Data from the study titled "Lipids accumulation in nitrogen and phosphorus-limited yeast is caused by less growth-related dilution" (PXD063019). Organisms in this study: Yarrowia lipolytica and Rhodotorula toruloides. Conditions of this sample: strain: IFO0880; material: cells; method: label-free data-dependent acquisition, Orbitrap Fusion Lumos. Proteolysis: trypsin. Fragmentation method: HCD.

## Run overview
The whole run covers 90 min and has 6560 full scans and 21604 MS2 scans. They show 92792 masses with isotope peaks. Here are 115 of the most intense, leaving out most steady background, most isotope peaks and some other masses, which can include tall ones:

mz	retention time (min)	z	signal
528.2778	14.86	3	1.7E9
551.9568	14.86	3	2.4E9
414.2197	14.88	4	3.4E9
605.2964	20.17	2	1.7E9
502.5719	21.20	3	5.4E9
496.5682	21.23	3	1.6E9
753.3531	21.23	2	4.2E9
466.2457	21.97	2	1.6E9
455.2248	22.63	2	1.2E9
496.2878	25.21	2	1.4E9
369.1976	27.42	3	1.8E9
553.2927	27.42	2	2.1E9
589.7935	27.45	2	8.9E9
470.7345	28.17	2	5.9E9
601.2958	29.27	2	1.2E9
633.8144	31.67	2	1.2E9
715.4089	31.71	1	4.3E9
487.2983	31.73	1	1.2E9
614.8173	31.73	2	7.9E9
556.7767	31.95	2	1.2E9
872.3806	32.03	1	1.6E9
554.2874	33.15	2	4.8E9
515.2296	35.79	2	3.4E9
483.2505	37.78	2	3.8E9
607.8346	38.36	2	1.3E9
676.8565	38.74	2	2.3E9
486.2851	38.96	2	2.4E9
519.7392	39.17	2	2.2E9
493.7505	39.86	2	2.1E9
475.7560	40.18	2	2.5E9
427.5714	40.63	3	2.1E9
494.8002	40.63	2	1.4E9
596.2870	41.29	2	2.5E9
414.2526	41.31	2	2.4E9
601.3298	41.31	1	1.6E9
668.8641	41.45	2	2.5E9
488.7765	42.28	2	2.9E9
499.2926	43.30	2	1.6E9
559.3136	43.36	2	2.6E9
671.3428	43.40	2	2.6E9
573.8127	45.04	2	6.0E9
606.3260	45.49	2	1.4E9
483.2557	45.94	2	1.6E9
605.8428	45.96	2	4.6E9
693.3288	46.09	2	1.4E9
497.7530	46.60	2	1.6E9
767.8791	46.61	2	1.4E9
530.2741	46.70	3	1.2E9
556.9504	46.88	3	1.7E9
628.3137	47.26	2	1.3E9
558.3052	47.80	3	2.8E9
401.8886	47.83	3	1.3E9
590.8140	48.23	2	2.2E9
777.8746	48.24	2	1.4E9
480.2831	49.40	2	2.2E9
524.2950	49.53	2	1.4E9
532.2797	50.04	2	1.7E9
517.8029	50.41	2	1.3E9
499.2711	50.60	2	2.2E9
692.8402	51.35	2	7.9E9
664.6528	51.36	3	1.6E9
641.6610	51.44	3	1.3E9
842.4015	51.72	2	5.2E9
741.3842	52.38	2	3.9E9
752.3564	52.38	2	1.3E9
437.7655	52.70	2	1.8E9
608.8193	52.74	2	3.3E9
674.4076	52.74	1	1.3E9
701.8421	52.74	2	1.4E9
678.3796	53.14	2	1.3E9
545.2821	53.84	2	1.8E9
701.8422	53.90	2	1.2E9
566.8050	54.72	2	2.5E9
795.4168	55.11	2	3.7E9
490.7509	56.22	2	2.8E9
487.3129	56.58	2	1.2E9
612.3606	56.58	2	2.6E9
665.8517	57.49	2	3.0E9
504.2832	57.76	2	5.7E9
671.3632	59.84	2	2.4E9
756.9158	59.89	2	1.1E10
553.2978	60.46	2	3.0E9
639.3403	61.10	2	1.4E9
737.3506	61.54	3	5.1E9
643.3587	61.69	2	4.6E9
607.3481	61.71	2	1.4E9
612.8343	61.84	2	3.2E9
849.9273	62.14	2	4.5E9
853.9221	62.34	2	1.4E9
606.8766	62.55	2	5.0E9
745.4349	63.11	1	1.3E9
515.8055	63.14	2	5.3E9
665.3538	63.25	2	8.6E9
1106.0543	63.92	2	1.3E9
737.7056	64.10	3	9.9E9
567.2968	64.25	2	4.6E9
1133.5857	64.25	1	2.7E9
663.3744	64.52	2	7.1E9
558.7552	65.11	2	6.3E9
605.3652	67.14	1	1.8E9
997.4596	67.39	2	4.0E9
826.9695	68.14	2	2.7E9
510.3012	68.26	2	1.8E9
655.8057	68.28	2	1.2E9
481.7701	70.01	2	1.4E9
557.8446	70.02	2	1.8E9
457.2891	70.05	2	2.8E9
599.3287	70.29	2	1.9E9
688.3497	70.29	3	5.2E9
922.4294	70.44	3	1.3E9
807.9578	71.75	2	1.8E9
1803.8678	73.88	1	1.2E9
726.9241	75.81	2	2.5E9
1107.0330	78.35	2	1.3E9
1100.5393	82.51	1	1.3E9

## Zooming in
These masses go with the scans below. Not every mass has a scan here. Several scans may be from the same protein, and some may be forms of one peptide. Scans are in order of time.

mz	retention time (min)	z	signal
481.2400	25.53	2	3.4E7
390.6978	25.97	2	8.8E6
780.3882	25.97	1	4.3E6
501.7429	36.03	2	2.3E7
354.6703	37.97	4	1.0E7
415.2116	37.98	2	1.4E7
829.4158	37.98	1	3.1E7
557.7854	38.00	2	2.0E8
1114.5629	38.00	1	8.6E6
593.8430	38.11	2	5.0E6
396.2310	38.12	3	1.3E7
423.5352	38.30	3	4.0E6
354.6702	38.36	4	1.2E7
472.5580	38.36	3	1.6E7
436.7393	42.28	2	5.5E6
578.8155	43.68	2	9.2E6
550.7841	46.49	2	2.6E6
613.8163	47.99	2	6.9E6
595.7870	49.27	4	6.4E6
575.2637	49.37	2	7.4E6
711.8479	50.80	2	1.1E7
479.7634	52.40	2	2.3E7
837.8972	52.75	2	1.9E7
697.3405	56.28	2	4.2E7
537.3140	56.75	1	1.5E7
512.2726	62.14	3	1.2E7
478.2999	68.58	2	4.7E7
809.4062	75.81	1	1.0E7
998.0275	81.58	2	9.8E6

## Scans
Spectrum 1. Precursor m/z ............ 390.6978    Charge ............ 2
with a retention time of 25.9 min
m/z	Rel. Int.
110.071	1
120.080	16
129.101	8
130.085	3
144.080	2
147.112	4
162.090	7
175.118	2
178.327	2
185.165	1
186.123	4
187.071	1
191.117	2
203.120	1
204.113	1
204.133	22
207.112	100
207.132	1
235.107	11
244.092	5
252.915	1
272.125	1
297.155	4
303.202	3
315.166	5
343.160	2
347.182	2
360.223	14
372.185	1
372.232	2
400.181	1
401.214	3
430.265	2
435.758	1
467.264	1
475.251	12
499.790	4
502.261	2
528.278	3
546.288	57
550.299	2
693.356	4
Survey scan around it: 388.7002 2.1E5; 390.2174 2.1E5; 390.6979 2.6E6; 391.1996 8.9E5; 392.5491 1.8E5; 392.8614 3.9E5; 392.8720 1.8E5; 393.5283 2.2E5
Candidate: SFADGVGK
Match probability: 99%
Source protein: Isoleucine--tRNA ligase, cytoplasmic (AAT19DRAFT_13446, A0A2T0AEL0)
What each peak is:
147.112 y1
204.133 y2
303.202 y3
360.223 y4
475.251 y5
546.288 y6
693.356 y7
347.182 y7(2+)
235.107 b2
129.101 y1-H2O
130.085 y1-NH3
186.123 y2-H2O
528.278 y6-H2O
207.112 a2
187.071 AD internal
244.092 ADG internal
272.125 DGV internal
343.160 ADGV internal
120.080 Imm-F

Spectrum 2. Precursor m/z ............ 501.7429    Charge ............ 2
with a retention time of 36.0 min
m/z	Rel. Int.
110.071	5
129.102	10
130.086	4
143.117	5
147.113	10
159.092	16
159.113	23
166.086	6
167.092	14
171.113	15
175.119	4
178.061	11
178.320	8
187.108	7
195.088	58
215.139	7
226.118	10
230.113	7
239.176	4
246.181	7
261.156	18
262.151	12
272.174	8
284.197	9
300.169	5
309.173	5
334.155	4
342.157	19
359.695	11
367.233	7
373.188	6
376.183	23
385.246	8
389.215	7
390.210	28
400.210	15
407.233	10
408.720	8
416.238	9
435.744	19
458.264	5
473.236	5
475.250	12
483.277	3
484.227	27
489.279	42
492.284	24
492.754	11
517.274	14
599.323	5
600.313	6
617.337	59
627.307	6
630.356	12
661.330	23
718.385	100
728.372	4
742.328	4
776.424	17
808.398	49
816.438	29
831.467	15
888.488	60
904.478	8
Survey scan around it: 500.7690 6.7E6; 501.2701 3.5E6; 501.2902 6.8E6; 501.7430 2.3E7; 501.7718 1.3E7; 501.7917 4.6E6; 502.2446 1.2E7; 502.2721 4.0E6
Candidate: GHFWVN[Deamidated]GGK
Match probability: 99%
Source protein: DEAD/DEAH box helicase domain protein (AAT19DRAFT_9539, A0A2T0A2I0)
What each peak is:
147.113 y1
261.156 y3
376.183 y4
475.250 y5
661.330 y6
808.398 y7
473.236 y8(2+)
195.088 b2
342.157 b3
627.307 b5
742.328 b6
129.102 y1-H2O
130.086 y1-NH3
187.108 y2-NH3
167.092 a2
110.071 Imm-H
159.092 Imm-W

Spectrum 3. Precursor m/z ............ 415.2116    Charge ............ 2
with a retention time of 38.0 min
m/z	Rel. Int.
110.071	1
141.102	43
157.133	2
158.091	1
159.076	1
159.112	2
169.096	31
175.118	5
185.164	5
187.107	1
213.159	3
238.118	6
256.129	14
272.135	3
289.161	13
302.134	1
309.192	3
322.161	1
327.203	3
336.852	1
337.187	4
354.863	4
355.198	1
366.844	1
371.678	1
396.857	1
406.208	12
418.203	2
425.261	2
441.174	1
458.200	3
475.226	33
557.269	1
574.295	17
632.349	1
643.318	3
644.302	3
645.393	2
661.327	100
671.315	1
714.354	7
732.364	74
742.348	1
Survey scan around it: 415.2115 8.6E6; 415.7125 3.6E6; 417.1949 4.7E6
Candidate: PASVGENR
Match probability: 99%
Source protein: Isoleucine--tRNA ligase, cytoplasmic (AAT19DRAFT_13446, A0A2T0AEL0)
What each peak is:
175.118 y1
289.161 y2
418.203 y3
475.226 y4
238.118 y4(2+)
574.295 y5
661.327 y6
732.364 y7
169.096 b2
256.129 b3
355.198 b4
158.091 y1-NH3
272.135 y2-NH3
458.200 y4-NH3
557.269 y5-NH3
643.318 y6-H2O
644.302 y6-NH3
322.161 y6-H2O(2+)
714.354 y7-H2O
337.187 b4-H2O
141.102 a2
327.203 a4
406.208 prec-H2O(2+)
159.076 AS internal
159.112 SV-CO internal
187.107 SV internal

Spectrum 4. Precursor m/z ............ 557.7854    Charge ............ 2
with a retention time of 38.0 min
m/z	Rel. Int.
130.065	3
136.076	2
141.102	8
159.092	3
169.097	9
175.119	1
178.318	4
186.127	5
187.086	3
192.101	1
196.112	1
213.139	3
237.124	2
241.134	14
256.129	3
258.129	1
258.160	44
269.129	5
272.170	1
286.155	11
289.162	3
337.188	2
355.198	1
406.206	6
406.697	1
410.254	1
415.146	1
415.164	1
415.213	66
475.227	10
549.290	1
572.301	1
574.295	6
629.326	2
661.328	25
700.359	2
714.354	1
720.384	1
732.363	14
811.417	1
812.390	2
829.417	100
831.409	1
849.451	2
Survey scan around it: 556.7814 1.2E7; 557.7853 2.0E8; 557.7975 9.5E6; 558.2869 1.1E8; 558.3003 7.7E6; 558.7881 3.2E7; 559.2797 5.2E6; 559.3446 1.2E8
Compared with scan 3, this peptide measures about 285.15 Da heavier. The two peak together, so the shorter may have broken off the longer in the ion source. Shared peaks include that scan's y1, y2, y4, y5, y6 and y7.
Candidate: WVPASVGENR
Match probability: 99%
Source protein: Isoleucine--tRNA ligase, cytoplasmic (AAT19DRAFT_13446, A0A2T0AEL0)
What each peak is:
175.119 y1
289.162 y2
475.227 y4
574.295 y5
661.328 y6
732.363 y7
829.417 y8
415.213 y8(2+)
286.155 b2
714.354 y7-H2O
812.390 y8-NH3
406.206 y8-H2O(2+)
406.697 y8-NH3(2+)
258.160 a2
141.102 PA-CO internal
169.097 PA internal
256.129 PAS internal
355.198 VPAS internal
159.092 Imm-W
Probably co-isolated: AVLMAGPPSSGK [z=2] - y6 572.301, y7 629.326, y8 700.359, y9 831.409

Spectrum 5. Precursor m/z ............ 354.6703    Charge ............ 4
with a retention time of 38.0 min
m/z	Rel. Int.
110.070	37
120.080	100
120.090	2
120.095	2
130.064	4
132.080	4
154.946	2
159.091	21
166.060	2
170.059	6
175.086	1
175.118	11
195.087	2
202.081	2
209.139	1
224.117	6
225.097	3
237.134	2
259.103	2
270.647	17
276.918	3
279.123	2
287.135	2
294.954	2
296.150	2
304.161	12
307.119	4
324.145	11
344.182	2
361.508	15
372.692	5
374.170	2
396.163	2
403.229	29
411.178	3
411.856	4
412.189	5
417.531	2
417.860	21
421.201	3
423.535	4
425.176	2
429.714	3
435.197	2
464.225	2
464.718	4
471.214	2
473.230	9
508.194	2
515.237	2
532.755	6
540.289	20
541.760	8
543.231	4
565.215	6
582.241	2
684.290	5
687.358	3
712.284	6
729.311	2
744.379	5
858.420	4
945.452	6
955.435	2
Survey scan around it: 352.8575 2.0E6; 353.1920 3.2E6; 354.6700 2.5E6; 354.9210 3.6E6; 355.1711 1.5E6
Candidate: FWHSNGFHVER
Match probability: 99%
Source protein: Isoleucine--tRNA ligase, cytoplasmic (AAT19DRAFT_13446, A0A2T0AEL0)
What each peak is:
175.118 y1
304.161 y2
403.229 y3
540.289 y4
270.647 y4(2+)
687.358 y5
344.182 y5(2+)
744.379 y6
372.692 y6(2+)
858.420 y7
429.714 y7(2+)
945.452 y8
473.230 y8(2+)
541.760 y9(2+)
361.508 y9(3+)
423.535 y10(3+)
471.214 b3
729.311 b6
287.135 y2-NH3
421.201 y7-NH3(2+)
464.225 y8-H2O(2+)
464.718 y8-NH3(2+)
532.755 y9-H2O(2+)
712.284 b6-NH3
202.081 SN internal
209.139 HV-CO internal
225.097 HS internal
237.134 HV internal
259.103 SNG internal
296.150 WH-CO internal
324.145 WH internal
396.163 HSNG internal
411.178 WHS internal
110.070 Imm-H
120.080 Imm-F
159.091 Imm-W

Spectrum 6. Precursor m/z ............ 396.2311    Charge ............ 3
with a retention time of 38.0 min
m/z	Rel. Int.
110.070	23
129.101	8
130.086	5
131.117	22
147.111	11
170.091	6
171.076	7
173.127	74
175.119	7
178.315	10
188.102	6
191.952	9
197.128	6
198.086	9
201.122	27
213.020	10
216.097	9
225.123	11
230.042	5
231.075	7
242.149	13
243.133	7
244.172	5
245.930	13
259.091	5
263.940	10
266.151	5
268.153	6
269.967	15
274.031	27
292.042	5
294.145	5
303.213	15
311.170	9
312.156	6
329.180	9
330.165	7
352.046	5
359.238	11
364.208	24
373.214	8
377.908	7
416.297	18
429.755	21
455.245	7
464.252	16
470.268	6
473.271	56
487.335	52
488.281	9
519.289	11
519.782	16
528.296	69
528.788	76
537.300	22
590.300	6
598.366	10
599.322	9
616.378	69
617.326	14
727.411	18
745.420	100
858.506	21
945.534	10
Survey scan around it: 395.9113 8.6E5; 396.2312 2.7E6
Candidate: IQSLEEAIRK
Match probability: 99%
Source protein: BY PROTMAP: gi|342319143|gb|EGU11093.1| Proteophosphoglycan 5 [Rhodotorula glutinis ATCC 204091] (FGENESH: predicted gene_10.332, A0A0K3CIZ0)
What each peak is:
147.111 y1
303.213 y2
416.297 y3
487.335 y4
244.172 y4(2+)
616.378 y5
745.420 y6
373.214 y6(2+)
858.506 y7
429.755 y7(2+)
945.534 y8
473.271 y8(2+)
537.300 y9(2+)
242.149 b2
329.180 b3
129.101 y1-H2O
130.086 y1-NH3
598.366 y5-H2O
727.411 y6-H2O
364.208 y6-H2O(2+)
528.296 y9-H2O(2+)
528.788 y9-NH3(2+)
225.123 b2-NH3
311.170 b3-H2O
312.156 b3-NH3
173.127 SL-CO internal
188.102 QS-CO internal
198.086 QS-H2O internal
201.122 SL internal
216.097 QS internal
243.133 LE internal
259.091 EE internal
330.165 SLE internal
470.268 EAIR internal

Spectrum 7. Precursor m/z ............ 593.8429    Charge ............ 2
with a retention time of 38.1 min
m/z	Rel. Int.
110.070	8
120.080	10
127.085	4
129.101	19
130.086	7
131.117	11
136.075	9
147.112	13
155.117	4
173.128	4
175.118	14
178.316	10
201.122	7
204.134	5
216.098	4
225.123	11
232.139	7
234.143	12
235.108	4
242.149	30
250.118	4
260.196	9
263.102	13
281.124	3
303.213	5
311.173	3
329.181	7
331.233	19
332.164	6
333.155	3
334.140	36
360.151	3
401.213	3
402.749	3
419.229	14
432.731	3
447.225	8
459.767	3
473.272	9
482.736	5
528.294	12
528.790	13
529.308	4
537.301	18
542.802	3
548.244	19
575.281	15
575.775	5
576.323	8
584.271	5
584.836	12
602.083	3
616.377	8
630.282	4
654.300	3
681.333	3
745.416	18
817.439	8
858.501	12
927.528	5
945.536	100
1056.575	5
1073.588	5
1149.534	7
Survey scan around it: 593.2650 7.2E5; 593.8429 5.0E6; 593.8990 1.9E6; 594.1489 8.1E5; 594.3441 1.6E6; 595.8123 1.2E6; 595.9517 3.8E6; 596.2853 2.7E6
The same neutral mass as scan 6, at another charge and at about the same time. Recurring here: that scan's y1, y2, y5, y6, y7, y8, y8(2+) and y9(2+).
Candidate: IQSLEEAIRK
Match probability: 98%
Source protein: BY PROTMAP: gi|342319143|gb|EGU11093.1| Proteophosphoglycan 5 [Rhodotorula glutinis ATCC 204091] (FGENESH: predicted gene_10.332, A0A0K3CIZ0)
What each peak is:
147.112 y1
303.213 y2
616.377 y5
745.416 y6
858.501 y7
945.536 y8
473.272 y8(2+)
1073.588 y9
537.301 y9(2+)
242.149 b2
329.181 b3
129.101 y1-H2O
130.086 y1-NH3
927.528 y8-H2O
1056.575 y9-NH3
528.294 y9-H2O(2+)
528.790 y9-NH3(2+)
225.123 b2-NH3
311.173 b3-H2O
584.836 prec-H2O(2+)
173.128 SL-CO internal
201.122 SL internal
216.098 QS internal

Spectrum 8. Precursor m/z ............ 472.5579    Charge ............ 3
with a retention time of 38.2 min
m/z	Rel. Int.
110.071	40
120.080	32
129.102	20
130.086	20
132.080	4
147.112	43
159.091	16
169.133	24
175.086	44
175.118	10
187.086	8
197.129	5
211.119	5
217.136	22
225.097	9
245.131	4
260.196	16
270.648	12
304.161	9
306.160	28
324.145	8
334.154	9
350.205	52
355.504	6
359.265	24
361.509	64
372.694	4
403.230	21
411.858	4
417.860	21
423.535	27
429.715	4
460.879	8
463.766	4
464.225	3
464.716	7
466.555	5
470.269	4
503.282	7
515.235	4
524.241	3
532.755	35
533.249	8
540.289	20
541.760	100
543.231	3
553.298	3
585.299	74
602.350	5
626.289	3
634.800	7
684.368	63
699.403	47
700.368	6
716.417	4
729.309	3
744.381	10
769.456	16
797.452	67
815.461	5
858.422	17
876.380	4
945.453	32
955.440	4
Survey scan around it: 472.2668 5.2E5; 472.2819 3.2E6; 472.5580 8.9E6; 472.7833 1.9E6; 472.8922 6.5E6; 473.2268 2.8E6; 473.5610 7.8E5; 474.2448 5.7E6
The same neutral mass as scan 5, in a different charge state and at about the same time. Recurring here: scan 5's y6, y6(2+), y7, y7(2+), y8, y9(2+), y9(3+) and y10(3+).
Candidate: FWHSNGFHVER
Match probability: 99%
Source protein: Isoleucine--tRNA ligase, cytoplasmic (AAT19DRAFT_13446, A0A2T0AEL0)
What each peak is:
175.118 y1
304.161 y2
403.230 y3
540.289 y4
270.648 y4(2+)
744.381 y6
372.694 y6(2+)
858.422 y7
429.715 y7(2+)
945.453 y8
541.760 y9(2+)
361.509 y9(3+)
634.800 y10(2+)
423.535 y10(3+)
334.154 b2
729.309 b6
876.380 b7
464.225 y8-H2O(2+)
464.716 y8-NH3(2+)
532.755 y9-H2O(2+)
533.249 y9-NH3(2+)
626.289 y10-NH3(2+)
306.160 a2
466.555 prec-H2O(3+)
110.071 Imm-H
120.080 Imm-F
159.091 Imm-W

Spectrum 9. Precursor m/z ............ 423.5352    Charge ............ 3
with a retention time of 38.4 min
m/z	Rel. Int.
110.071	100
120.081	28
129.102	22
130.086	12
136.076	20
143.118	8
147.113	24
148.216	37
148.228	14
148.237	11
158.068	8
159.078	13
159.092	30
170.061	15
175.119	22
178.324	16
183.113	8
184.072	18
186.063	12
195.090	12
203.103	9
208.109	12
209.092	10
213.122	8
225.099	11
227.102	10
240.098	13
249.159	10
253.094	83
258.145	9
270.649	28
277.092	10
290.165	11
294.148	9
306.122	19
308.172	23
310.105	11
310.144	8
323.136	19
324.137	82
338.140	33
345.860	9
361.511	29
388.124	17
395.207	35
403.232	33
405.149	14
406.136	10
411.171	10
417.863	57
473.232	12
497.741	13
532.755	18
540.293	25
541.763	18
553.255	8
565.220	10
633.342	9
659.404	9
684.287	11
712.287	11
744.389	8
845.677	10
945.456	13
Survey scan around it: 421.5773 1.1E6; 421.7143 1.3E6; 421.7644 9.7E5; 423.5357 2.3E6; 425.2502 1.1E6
Against scan 8, this peptide measures about 147.07 Da lighter. Shared peaks include scan 8's y1, y3, y4, y4(2+), y6, y8, y9(2+) and y9(3+).
Candidate: WHSNGFHVER
Match probability: 99%
Source protein: Isoleucine--tRNA ligase, cytoplasmic (AAT19DRAFT_13446, A0A2T0AEL0)
What each peak is:
175.119 y1
403.232 y3
540.293 y4
270.649 y4(2+)
744.389 y6
945.456 y8
473.232 y8(2+)
541.763 y9(2+)
361.511 y9(3+)
532.755 y9-H2O(2+)
565.220 b5-NH3
712.287 b6-NH3
417.863 prec-NH3(3+)
110.071 Imm-H
120.081 Imm-F
159.092 Imm-W

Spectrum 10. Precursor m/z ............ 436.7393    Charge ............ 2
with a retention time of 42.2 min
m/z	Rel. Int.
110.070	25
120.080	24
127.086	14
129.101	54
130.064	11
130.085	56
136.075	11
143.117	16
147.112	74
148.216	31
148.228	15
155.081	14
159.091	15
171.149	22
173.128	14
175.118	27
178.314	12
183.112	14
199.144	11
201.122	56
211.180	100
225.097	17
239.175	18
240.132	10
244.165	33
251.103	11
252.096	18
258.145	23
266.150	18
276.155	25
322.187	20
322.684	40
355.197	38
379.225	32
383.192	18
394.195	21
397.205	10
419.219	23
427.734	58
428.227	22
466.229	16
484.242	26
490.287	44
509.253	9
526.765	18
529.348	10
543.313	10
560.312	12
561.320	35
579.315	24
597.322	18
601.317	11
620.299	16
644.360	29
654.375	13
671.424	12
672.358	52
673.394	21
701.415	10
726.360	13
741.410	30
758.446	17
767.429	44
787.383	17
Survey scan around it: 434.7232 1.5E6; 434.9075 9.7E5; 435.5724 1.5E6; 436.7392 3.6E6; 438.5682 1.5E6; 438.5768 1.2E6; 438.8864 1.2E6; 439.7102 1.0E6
Candidate: DLT[Dehydrated]ATLEK
Match probability: 85%
Lower-ranked matches: other, 15%
Source protein: DEAD/DEAH box helicase domain protein (AAT19DRAFT_9539, A0A2T0A2I0)
What each peak is:
147.112 y1
276.155 y2
490.287 y4
561.320 y5
644.360 y6
322.684 y6(2+)
379.225 y7(2+)
383.192 b4
484.242 b5
597.322 b6
726.360 b7
129.101 y1-H2O
130.085 y1-NH3
258.145 y2-H2O
543.313 y5-H2O
466.229 b5-H2O
579.315 b6-H2O
201.122 a2
355.197 a4
427.734 prec-H2O(2+)
428.227 prec-NH3(2+)

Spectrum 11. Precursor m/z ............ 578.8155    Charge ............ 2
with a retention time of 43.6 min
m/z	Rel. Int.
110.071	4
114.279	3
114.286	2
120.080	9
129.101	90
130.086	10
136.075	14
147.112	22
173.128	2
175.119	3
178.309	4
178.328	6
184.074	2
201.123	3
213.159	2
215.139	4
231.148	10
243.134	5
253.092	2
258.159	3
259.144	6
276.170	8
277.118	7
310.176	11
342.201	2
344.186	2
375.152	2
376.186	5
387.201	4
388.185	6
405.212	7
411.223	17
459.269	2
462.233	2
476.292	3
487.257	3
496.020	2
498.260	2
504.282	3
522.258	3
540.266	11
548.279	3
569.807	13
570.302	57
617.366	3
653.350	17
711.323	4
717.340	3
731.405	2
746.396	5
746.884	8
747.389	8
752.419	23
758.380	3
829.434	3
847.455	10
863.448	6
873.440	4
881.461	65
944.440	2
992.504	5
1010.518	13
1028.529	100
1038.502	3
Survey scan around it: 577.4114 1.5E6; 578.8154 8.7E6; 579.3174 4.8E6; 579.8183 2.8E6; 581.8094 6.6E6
Candidate: KFEVLETYK
Match probability: 99%
Source protein: Isoleucine--tRNA ligase, cytoplasmic (AAT19DRAFT_13446, A0A2T0AEL0)
What each peak is:
147.112 y1
310.176 y2
411.223 y3
540.266 y4
653.350 y5
752.419 y6
881.461 y7
1028.529 y8
276.170 b2
405.212 b3
504.282 b4
617.366 b5
847.455 b7
1010.518 b8
129.101 y1-H2O
130.086 y1-NH3
522.258 y4-H2O
863.448 y7-H2O
258.159 b2-H2O
259.144 b2-NH3
387.201 b3-H2O
388.185 b3-NH3
487.257 b4-NH3
992.504 b8-H2O
569.807 prec-H2O(2+)
570.302 prec-NH3(2+)
213.159 VL internal
215.139 LE-CO internal
243.134 LE internal
277.118 FE internal
342.201 EVL internal
376.186 FEV internal
120.080 Imm-F
136.075 Imm-Y

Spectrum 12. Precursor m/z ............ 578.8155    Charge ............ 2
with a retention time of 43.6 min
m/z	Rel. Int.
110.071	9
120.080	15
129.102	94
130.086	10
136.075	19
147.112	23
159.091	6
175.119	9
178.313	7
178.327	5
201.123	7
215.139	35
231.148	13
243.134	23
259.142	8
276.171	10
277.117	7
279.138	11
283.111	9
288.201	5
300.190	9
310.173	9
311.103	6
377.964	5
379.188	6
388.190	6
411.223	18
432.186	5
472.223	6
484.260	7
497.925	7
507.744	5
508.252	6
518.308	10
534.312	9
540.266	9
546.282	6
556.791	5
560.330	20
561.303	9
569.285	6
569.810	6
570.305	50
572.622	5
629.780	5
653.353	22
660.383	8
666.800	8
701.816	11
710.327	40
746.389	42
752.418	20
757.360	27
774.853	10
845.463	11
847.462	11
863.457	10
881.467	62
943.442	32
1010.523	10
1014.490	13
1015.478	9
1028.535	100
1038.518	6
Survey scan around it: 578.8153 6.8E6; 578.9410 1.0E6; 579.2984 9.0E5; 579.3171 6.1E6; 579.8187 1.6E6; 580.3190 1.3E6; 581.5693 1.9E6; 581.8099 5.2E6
The same precursor as scan 11 and at about the same time. Shared peaks include that scan's y1, y2, y3, y4, y5, y6, y7 and y8.
Candidate: KFEVLETYK
Match probability: 99%
Source protein: Isoleucine--tRNA ligase, cytoplasmic (AAT19DRAFT_13446, A0A2T0AEL0)
What each peak is:
147.112 y1
310.173 y2
411.223 y3
540.266 y4
653.353 y5
752.418 y6
881.467 y7
1028.535 y8
276.171 b2
847.462 b7
1010.523 b8
129.102 y1-H2O
130.086 y1-NH3
863.457 y7-H2O
259.142 b2-NH3
388.190 b3-NH3
569.810 prec-H2O(2+)
570.305 prec-NH3(2+)
215.139 LE-CO internal
243.134 LE internal
277.117 FE internal
120.080 Imm-F
136.075 Imm-Y

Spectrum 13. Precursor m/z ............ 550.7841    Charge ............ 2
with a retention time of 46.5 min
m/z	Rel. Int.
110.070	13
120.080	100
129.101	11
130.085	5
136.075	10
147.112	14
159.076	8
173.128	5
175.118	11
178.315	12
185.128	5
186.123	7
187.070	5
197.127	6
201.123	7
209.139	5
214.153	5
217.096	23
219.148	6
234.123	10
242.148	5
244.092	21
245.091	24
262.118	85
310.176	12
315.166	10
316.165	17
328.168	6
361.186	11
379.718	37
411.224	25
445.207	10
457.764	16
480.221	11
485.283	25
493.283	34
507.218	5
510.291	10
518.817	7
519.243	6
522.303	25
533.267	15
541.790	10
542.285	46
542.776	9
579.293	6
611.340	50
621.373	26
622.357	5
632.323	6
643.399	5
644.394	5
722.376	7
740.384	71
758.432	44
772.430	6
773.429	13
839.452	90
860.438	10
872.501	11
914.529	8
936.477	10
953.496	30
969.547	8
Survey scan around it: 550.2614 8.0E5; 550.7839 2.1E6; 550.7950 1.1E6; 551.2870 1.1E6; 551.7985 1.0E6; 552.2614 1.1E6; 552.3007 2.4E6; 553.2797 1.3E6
Candidate: FNVETVTYK
Match probability: 99%
Source protein: ADP-ribosylation factor (AAT19DRAFT_13495, A0A2T0AEQ7)
What each peak is:
147.112 y1
310.176 y2
411.224 y3
510.291 y4
611.340 y5
740.384 y6
839.452 y7
953.496 y8
262.118 b2
361.186 b3
129.101 y1-H2O
130.085 y1-NH3
722.376 y6-H2O
936.477 y8-NH3
245.091 b2-NH3
234.123 a2
173.128 TV-CO internal
201.123 TV internal
120.080 Imm-F
136.075 Imm-Y

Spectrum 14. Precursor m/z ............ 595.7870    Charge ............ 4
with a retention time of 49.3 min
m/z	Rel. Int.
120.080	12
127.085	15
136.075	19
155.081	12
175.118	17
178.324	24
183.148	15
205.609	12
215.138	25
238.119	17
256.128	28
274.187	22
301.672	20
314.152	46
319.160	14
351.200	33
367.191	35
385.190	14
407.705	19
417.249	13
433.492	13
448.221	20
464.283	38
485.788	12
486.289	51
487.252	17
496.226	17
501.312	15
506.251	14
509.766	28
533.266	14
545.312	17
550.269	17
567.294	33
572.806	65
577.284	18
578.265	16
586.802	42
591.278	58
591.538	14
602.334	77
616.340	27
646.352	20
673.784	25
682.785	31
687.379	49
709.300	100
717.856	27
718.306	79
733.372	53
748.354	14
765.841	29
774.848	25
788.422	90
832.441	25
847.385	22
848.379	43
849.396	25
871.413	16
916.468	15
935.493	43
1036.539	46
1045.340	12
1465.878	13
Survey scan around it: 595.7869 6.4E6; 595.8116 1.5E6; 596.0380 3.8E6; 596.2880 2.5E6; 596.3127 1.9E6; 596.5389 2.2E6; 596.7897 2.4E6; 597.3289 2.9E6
Candidate: ELC[Nethylmaleimide]EHHNQTFAIVMGGANRK
Match probability: 90%
Source protein: ATP-dependent RNA helicase (RHTO0S_02e02652g, A0A061AME2)
What each peak is:
417.249 y3
545.312 y5
602.334 y6
301.672 y6(2+)
733.372 y7
367.191 y7(2+)
832.441 y8
682.785 b10(2+)
718.306 b11(2+)
774.848 b12(2+)
673.784 b10-H2O(2+)
709.300 b11-H2O(2+)
765.841 b12-H2O(2+)
215.138 a2
591.278 prec-H2O(4+)
591.538 prec-NH3(4+)
448.221 QTFA internal
120.080 Imm-F
Probably co-isolated: GPTFTADAVVGR [z=2] - b2 155.081, y1 175.118, b3 256.128, y5 501.312, y6 616.340, y7 687.379, y8 788.422, y9 935.493, y10 1036.539

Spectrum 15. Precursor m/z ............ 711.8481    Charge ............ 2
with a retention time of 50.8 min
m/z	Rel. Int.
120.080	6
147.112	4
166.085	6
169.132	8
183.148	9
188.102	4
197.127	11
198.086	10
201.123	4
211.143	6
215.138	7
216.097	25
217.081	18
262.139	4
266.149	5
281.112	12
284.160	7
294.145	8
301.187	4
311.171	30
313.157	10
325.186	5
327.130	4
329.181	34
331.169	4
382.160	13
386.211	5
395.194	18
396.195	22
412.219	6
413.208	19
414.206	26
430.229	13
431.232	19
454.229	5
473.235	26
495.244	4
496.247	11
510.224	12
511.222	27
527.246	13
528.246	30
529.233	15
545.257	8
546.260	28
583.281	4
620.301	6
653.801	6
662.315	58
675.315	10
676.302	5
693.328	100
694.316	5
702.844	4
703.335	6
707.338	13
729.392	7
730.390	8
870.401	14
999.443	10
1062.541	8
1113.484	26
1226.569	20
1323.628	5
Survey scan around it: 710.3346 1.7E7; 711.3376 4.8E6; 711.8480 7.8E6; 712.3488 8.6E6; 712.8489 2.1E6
Candidate: VPLNEYSFPNDK
Match probability: 99%
Source protein: ATP-dependent RNA helicase (RHTO0S_02e02652g, A0A061AME2)
What each peak is:
147.112 y1
262.139 y2
473.235 y4
620.301 y5
707.338 y6
870.401 y7
999.443 y8
1113.484 y9
1226.569 y10
1323.628 y11
662.315 y11(2+)
197.127 b2
653.801 y11-NH3(2+)
169.132 a2
702.844 prec-H2O(2+)
703.335 prec-NH3(2+)
325.186 PLN internal
327.130 PND internal
454.229 PLNE internal
120.080 Imm-F

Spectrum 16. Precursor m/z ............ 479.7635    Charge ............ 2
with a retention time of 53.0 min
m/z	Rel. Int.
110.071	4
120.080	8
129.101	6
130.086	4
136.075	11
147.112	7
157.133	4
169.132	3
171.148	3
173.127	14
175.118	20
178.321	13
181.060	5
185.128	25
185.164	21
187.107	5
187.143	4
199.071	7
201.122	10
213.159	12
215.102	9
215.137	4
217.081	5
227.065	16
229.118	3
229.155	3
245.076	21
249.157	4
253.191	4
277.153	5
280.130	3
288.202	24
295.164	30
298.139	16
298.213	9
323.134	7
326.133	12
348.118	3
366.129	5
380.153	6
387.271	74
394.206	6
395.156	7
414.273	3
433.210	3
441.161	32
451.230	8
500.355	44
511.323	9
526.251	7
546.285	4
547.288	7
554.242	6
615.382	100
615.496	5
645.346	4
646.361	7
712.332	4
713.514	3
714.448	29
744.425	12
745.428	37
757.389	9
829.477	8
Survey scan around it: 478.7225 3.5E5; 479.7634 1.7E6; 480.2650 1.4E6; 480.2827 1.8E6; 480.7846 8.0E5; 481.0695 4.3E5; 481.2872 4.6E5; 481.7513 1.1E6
Candidate: EDVDIVLR
Match probability: 99%
Source protein: DEAD/DEAH box helicase domain protein (AAT19DRAFT_9539, A0A2T0A2I0)
What each peak is:
175.118 y1
288.202 y2
387.271 y3
500.355 y4
615.382 y5
714.448 y6
829.477 y7
245.076 b2
227.065 b2-H2O
326.133 b3-H2O
441.161 b4-H2O
554.242 b5-H2O
217.081 a2
185.164 IV-CO internal
187.107 DV-CO internal
201.122 DI-CO internal
213.159 IV internal
215.102 DV internal
229.118 DI internal

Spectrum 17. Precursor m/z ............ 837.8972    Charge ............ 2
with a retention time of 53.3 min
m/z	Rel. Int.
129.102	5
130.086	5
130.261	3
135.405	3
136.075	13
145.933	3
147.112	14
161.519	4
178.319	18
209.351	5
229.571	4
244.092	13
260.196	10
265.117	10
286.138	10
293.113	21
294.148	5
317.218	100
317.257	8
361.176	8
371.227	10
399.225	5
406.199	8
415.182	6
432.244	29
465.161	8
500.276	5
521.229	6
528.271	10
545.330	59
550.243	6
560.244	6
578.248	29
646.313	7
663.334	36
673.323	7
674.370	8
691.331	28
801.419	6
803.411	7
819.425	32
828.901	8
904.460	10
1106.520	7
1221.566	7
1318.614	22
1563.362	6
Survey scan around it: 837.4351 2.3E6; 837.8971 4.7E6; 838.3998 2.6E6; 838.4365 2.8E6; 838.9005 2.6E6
Candidate: QDLPDAMTPTEVTEK
Match probability: 90%
Source protein: ADP-ribosylation factor (AAT19DRAFT_13495, A0A2T0AEQ7)
What each peak is:
147.112 y1
803.411 y7
904.460 y8
1221.566 y11
1318.614 y12
244.092 b2
129.102 y1-H2O
130.086 y1-NH3

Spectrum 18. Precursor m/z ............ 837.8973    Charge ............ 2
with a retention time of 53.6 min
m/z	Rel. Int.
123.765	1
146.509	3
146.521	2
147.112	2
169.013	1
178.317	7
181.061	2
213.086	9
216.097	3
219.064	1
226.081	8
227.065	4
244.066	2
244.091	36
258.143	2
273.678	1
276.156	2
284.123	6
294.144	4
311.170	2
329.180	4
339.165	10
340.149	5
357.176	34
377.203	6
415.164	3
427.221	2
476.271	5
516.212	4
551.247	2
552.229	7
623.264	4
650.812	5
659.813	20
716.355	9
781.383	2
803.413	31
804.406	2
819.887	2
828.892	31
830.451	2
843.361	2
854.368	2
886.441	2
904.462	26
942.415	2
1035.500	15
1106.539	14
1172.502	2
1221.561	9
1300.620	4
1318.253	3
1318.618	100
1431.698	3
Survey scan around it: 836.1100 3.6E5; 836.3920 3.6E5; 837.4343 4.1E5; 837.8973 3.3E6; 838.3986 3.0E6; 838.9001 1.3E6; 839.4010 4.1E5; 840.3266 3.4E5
Same precursor as scan 17 and at about the same time. Recurring here: that scan's b2, y1, y7, y8, y11 and y12.
Candidate: QDLPDAMTPTEVTEK
Match probability: 99%
Source protein: ADP-ribosylation factor (AAT19DRAFT_13495, A0A2T0AEQ7)
What each peak is:
147.112 y1
276.156 y2
377.203 y3
476.271 y4
803.413 y7
904.462 y8
1035.500 y9
1106.539 y10
1221.561 y11
1318.618 y12
659.813 y12(2+)
1431.698 y13
716.355 y13(2+)
244.091 b2
357.176 b3
258.143 y2-H2O
650.812 y12-H2O(2+)
226.081 b2-H2O
227.065 b2-NH3
339.165 b3-H2O
340.149 b3-NH3
551.247 b5-H2O
552.229 b5-NH3
623.264 b6-NH3
854.368 b8-H2O
216.097 a2
329.180 a3
828.892 prec-H2O(2+)
213.086 PD internal
284.123 PDA internal
415.164 PDAM internal
427.221 PTEV internal
516.212 PDAMT internal

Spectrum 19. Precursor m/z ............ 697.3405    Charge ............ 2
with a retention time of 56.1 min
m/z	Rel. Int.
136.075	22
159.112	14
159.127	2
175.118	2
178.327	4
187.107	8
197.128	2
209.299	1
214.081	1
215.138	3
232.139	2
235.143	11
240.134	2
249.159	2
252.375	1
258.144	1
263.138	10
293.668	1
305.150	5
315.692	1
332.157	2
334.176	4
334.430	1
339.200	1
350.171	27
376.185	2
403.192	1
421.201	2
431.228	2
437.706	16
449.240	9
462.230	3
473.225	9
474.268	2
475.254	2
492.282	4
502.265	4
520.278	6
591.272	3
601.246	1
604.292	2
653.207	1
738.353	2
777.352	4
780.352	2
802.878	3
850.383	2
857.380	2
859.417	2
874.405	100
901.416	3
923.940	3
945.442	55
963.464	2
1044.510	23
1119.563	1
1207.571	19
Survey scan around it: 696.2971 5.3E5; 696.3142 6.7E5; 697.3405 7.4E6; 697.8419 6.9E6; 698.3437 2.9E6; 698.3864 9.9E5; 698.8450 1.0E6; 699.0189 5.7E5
Candidate: SVYVAPWETEGR
Match probability: 99%
Source protein: Superkiller protein 3 (AAT19DRAFT_10385, A0A2T0A0J2)
What each peak is:
175.118 y1
232.139 y2
462.230 y4
591.272 y5
777.352 y6
874.405 y7
437.706 y7(2+)
945.442 y8
473.225 y8(2+)
1044.510 y9
1207.571 y10
604.292 y10(2+)
187.107 b2
350.171 b3
449.240 b4
520.278 b5
857.380 y7-NH3
332.157 b3-H2O
431.228 b4-H2O
502.265 b5-H2O
159.112 a2
492.282 a5
235.143 VY-CO internal
263.138 VY internal
334.176 YVA internal
136.075 Imm-Y

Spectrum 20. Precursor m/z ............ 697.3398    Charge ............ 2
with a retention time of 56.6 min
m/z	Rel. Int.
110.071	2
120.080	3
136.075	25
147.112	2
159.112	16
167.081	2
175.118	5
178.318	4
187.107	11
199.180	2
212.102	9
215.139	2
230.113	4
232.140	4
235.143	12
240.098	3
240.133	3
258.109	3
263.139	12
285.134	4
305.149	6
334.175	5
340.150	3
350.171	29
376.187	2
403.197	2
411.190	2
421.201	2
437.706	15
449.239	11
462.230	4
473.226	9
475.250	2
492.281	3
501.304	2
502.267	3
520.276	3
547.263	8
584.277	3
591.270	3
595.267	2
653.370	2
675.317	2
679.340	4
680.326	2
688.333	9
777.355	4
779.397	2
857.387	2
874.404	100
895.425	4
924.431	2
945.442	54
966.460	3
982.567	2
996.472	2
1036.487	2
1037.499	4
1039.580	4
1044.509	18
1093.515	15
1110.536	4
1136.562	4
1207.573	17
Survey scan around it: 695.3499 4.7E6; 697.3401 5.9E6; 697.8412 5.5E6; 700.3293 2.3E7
The same precursor as scan 19 and at about the same time. Recurring here: that scan's y5, y6, y7, y7(2+), y8, y8(2+), y9 and y10.
Candidate: SVYVAPWETEGR
Match probability: 99%
Source protein: Superkiller protein 3 (AAT19DRAFT_10385, A0A2T0A0J2)
What each peak is:
175.118 y1
232.140 y2
462.230 y4
591.270 y5
777.355 y6
874.404 y7
437.706 y7(2+)
945.442 y8
473.226 y8(2+)
1044.509 y9
1207.573 y10
187.107 b2
350.171 b3
449.239 b4
520.276 b5
502.267 b5-H2O
159.112 a2
492.281 a5
688.333 prec-H2O(2+)
235.143 VY-CO internal
263.139 VY internal
334.175 YVA internal
136.075 Imm-Y

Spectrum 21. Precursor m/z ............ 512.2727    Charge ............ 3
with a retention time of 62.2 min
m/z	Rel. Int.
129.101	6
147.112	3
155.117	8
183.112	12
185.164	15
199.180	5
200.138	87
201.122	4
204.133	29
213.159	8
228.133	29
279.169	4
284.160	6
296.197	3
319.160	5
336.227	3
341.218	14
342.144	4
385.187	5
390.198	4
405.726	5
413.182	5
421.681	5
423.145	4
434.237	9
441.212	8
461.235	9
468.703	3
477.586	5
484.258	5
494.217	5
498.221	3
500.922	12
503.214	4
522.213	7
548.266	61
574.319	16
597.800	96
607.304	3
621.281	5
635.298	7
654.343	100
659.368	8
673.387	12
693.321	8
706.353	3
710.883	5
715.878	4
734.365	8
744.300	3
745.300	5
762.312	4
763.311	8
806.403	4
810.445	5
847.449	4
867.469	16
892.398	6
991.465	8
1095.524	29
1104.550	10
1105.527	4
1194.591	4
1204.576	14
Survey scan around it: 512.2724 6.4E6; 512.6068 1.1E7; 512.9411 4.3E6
Candidate: NLIVC[Nethylmaleimide]GHVLAADGK
Match probability: 99%
Source protein: Isoleucine--tRNA ligase, cytoplasmic (AAT19DRAFT_13446, A0A2T0AEL0)
What each peak is:
147.112 y1
204.133 y2
319.160 y3
390.198 y4
461.235 y5
574.319 y6
673.387 y7
810.445 y8
405.726 y8(2+)
867.469 y9
434.237 y9(2+)
1095.524 y10
548.266 y10(2+)
1194.591 y11
597.800 y11(2+)
654.343 y12(2+)
710.883 y13(2+)
228.133 b2
341.218 b3
129.101 y1-H2O
200.138 a2
185.164 IV-CO internal
213.159 IV internal
423.145 C[Nethylmaleimide]GH internal
441.212 IVC[Nethylmaleimide] internal
522.213 VC[Nethylmaleimide]GH internal

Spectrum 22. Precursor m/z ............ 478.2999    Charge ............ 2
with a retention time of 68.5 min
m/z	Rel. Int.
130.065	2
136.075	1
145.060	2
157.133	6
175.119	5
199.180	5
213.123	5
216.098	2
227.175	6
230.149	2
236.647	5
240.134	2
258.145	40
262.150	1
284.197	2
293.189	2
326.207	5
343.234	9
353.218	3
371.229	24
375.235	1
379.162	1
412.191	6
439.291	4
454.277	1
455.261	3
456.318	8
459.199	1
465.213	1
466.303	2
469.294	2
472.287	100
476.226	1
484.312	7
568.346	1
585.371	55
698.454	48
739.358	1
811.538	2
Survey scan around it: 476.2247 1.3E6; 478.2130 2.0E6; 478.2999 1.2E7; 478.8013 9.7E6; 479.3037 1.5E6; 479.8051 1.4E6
Candidate: SGLLLPLSR
Match probability: 99%
Source protein: DEAD/DEAH box helicase domain protein (AAT19DRAFT_9539, A0A2T0A2I0)
What each peak is:
175.119 y1
262.150 y2
375.235 y3
472.287 y4
236.647 y4(2+)
585.371 y5
293.189 y5(2+)
698.454 y6
811.538 y7
145.060 b2
258.145 b3
371.229 b4
484.312 b5
454.277 y4-H2O
455.261 y4-NH3
568.346 y5-NH3
240.134 b3-H2O
353.218 b4-H2O
466.303 b5-H2O
230.149 a3
343.234 a4
456.318 a5
469.294 prec-H2O(2+)
199.180 LL-CO internal
227.175 LL internal
284.197 GLL internal

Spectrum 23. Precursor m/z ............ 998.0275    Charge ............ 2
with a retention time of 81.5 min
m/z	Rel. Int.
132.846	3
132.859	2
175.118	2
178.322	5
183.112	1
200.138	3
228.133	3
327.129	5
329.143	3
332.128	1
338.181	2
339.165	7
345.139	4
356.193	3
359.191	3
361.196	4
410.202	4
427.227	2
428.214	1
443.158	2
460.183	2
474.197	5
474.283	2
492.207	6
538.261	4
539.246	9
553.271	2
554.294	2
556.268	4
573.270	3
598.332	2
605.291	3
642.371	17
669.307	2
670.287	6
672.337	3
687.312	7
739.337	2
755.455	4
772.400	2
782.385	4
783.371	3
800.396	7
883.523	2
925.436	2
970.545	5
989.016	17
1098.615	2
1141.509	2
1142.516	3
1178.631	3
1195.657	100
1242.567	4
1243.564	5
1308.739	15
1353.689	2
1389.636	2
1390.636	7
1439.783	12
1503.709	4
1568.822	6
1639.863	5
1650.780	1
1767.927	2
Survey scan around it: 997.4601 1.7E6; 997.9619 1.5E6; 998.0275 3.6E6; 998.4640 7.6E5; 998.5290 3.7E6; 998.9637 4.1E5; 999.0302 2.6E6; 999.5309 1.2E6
Candidate: QVQAEMLPQSQLPALWR
Match probability: 99%
Source protein: Superkiller protein 3 (AAT19DRAFT_10385, A0A2T0A0J2)
What each peak is:
175.118 y1
361.196 y2
474.283 y3
642.371 y5
755.455 y6
883.523 y7
970.545 y8
1098.615 y9
1195.657 y10
598.332 y10(2+)
1308.739 y11
1439.783 y12
1568.822 y13
1639.863 y14
1767.927 y15
228.133 b2
356.193 b3
427.227 b4
556.268 b5
687.312 b6
800.396 b7
1353.689 b12
1178.631 y10-NH3
338.181 b3-H2O
339.165 b3-NH3
410.202 b4-NH3
538.261 b5-H2O
539.246 b5-NH3
669.307 b6-H2O
670.287 b6-NH3
782.385 b7-H2O
783.371 b7-NH3
200.138 a2
772.400 a7
989.016 prec-H2O(2+)
329.143 QAE internal
332.128 AEM internal
428.214 VQAE internal
460.183 QAEM internal
554.294 PQSQL internal

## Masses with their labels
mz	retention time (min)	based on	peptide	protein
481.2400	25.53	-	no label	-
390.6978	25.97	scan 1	SFADGVGK	Isoleucine--tRNA ligase, cytoplasmic (A0A2T0AEL0)
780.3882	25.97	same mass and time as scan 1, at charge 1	SFADGVGK	Isoleucine--tRNA ligase, cytoplasmic (A0A2T0AEL0)
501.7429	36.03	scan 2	GHFWVN[Deamidated]GGK	DEAD/DEAH box helicase domain protein (A0A2T0A2I0)
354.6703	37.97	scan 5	FWHSNGFHVER	Isoleucine--tRNA ligase, cytoplasmic (A0A2T0AEL0)
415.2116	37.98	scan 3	PASVGENR	Isoleucine--tRNA ligase, cytoplasmic (A0A2T0AEL0)
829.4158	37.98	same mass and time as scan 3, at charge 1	PASVGENR	Isoleucine--tRNA ligase, cytoplasmic (A0A2T0AEL0)
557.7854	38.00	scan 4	WVPASVGENR	Isoleucine--tRNA ligase, cytoplasmic (A0A2T0AEL0)
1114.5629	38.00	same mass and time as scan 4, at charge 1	WVPASVGENR	Isoleucine--tRNA ligase, cytoplasmic (A0A2T0AEL0)
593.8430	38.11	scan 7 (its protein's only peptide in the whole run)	IQSLEEAIRK	BY PROTMAP: gi|342319143|gb|EGU11093.1| Proteophosphoglycan 5 [Rhodotorula glutinis ATCC 204091] (A0A0K3CIZ0) (rests on one peptide)
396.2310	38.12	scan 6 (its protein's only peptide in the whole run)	IQSLEEAIRK	BY PROTMAP: gi|342319143|gb|EGU11093.1| Proteophosphoglycan 5 [Rhodotorula glutinis ATCC 204091] (A0A0K3CIZ0) (rests on one peptide)
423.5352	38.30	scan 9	WHSNGFHVER	Isoleucine--tRNA ligase, cytoplasmic (A0A2T0AEL0)
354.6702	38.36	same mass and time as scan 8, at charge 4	FWHSNGFHVER	Isoleucine--tRNA ligase, cytoplasmic (A0A2T0AEL0)
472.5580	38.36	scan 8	FWHSNGFHVER	Isoleucine--tRNA ligase, cytoplasmic (A0A2T0AEL0)
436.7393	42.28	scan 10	DLT[Dehydrated]ATLEK	DEAD/DEAH box helicase domain protein (A0A2T0A2I0)
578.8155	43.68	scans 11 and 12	KFEVLETYK	Isoleucine--tRNA ligase, cytoplasmic (A0A2T0AEL0)
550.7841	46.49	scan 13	FNVETVTYK	ADP-ribosylation factor (A0A2T0AEQ7)
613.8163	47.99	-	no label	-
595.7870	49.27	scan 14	ELC[Nethylmaleimide]EHHNQTFAIVMGGANRK	ATP-dependent RNA helicase (A0A061AME2)
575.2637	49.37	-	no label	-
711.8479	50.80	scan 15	VPLNEYSFPNDK	ATP-dependent RNA helicase (A0A061AME2)
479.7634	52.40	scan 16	EDVDIVLR	DEAD/DEAH box helicase domain protein (A0A2T0A2I0)
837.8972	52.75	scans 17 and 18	QDLPDAMTPTEVTEK	ADP-ribosylation factor (A0A2T0AEQ7)
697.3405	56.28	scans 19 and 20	SVYVAPWETEGR	Superkiller protein 3 (A0A2T0A0J2)
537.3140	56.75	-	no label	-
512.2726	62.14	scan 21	NLIVC[Nethylmaleimide]GHVLAADGK	Isoleucine--tRNA ligase, cytoplasmic (A0A2T0AEL0)
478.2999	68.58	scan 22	SGLLLPLSR	DEAD/DEAH box helicase domain protein (A0A2T0A2I0)
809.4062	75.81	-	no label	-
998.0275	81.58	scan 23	QVQAEMLPQSQLPALWR	Superkiller protein 3 (A0A2T0A0J2)

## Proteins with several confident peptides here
- Scans 1, 3, 4, 5, 8, 9, 11, 12 and 21: 7 peptides of Isoleucine--tRNA ligase, cytoplasmic (AAT19DRAFT_13446, A0A2T0AEL0). These scans cover residues 86-96, 293-301, 456-465, 625-638 and 1057-1064 of its 1117 residues.
- Scans 2, 10, 16 and 22: 4 peptides of DEAD/DEAH box helicase domain protein (AAT19DRAFT_9539, A0A2T0A2I0). These scans cover residues 229-236, 258-265, 465-473 and 546-554 of its 616 residues.
- Scans 13, 17 and 18: 2 peptides of ADP-ribosylation factor (AAT19DRAFT_13495, A0A2T0AEQ7). These scans cover residues 50-58 and 147-161 of its 200 residues.
- Scans 14 and 15: 2 peptides of ATP-dependent RNA helicase (RHTO0S_02e02652g, A0A061AME2). These scans cover residues 223-242 and 496-507 of its 656 residues.
- Scans 19, 20 and 23: 2 peptides of Superkiller protein 3 (AAT19DRAFT_10385, A0A2T0A0J2). These scans cover residues 242-258 and 1548-1559 of its 1571 residues.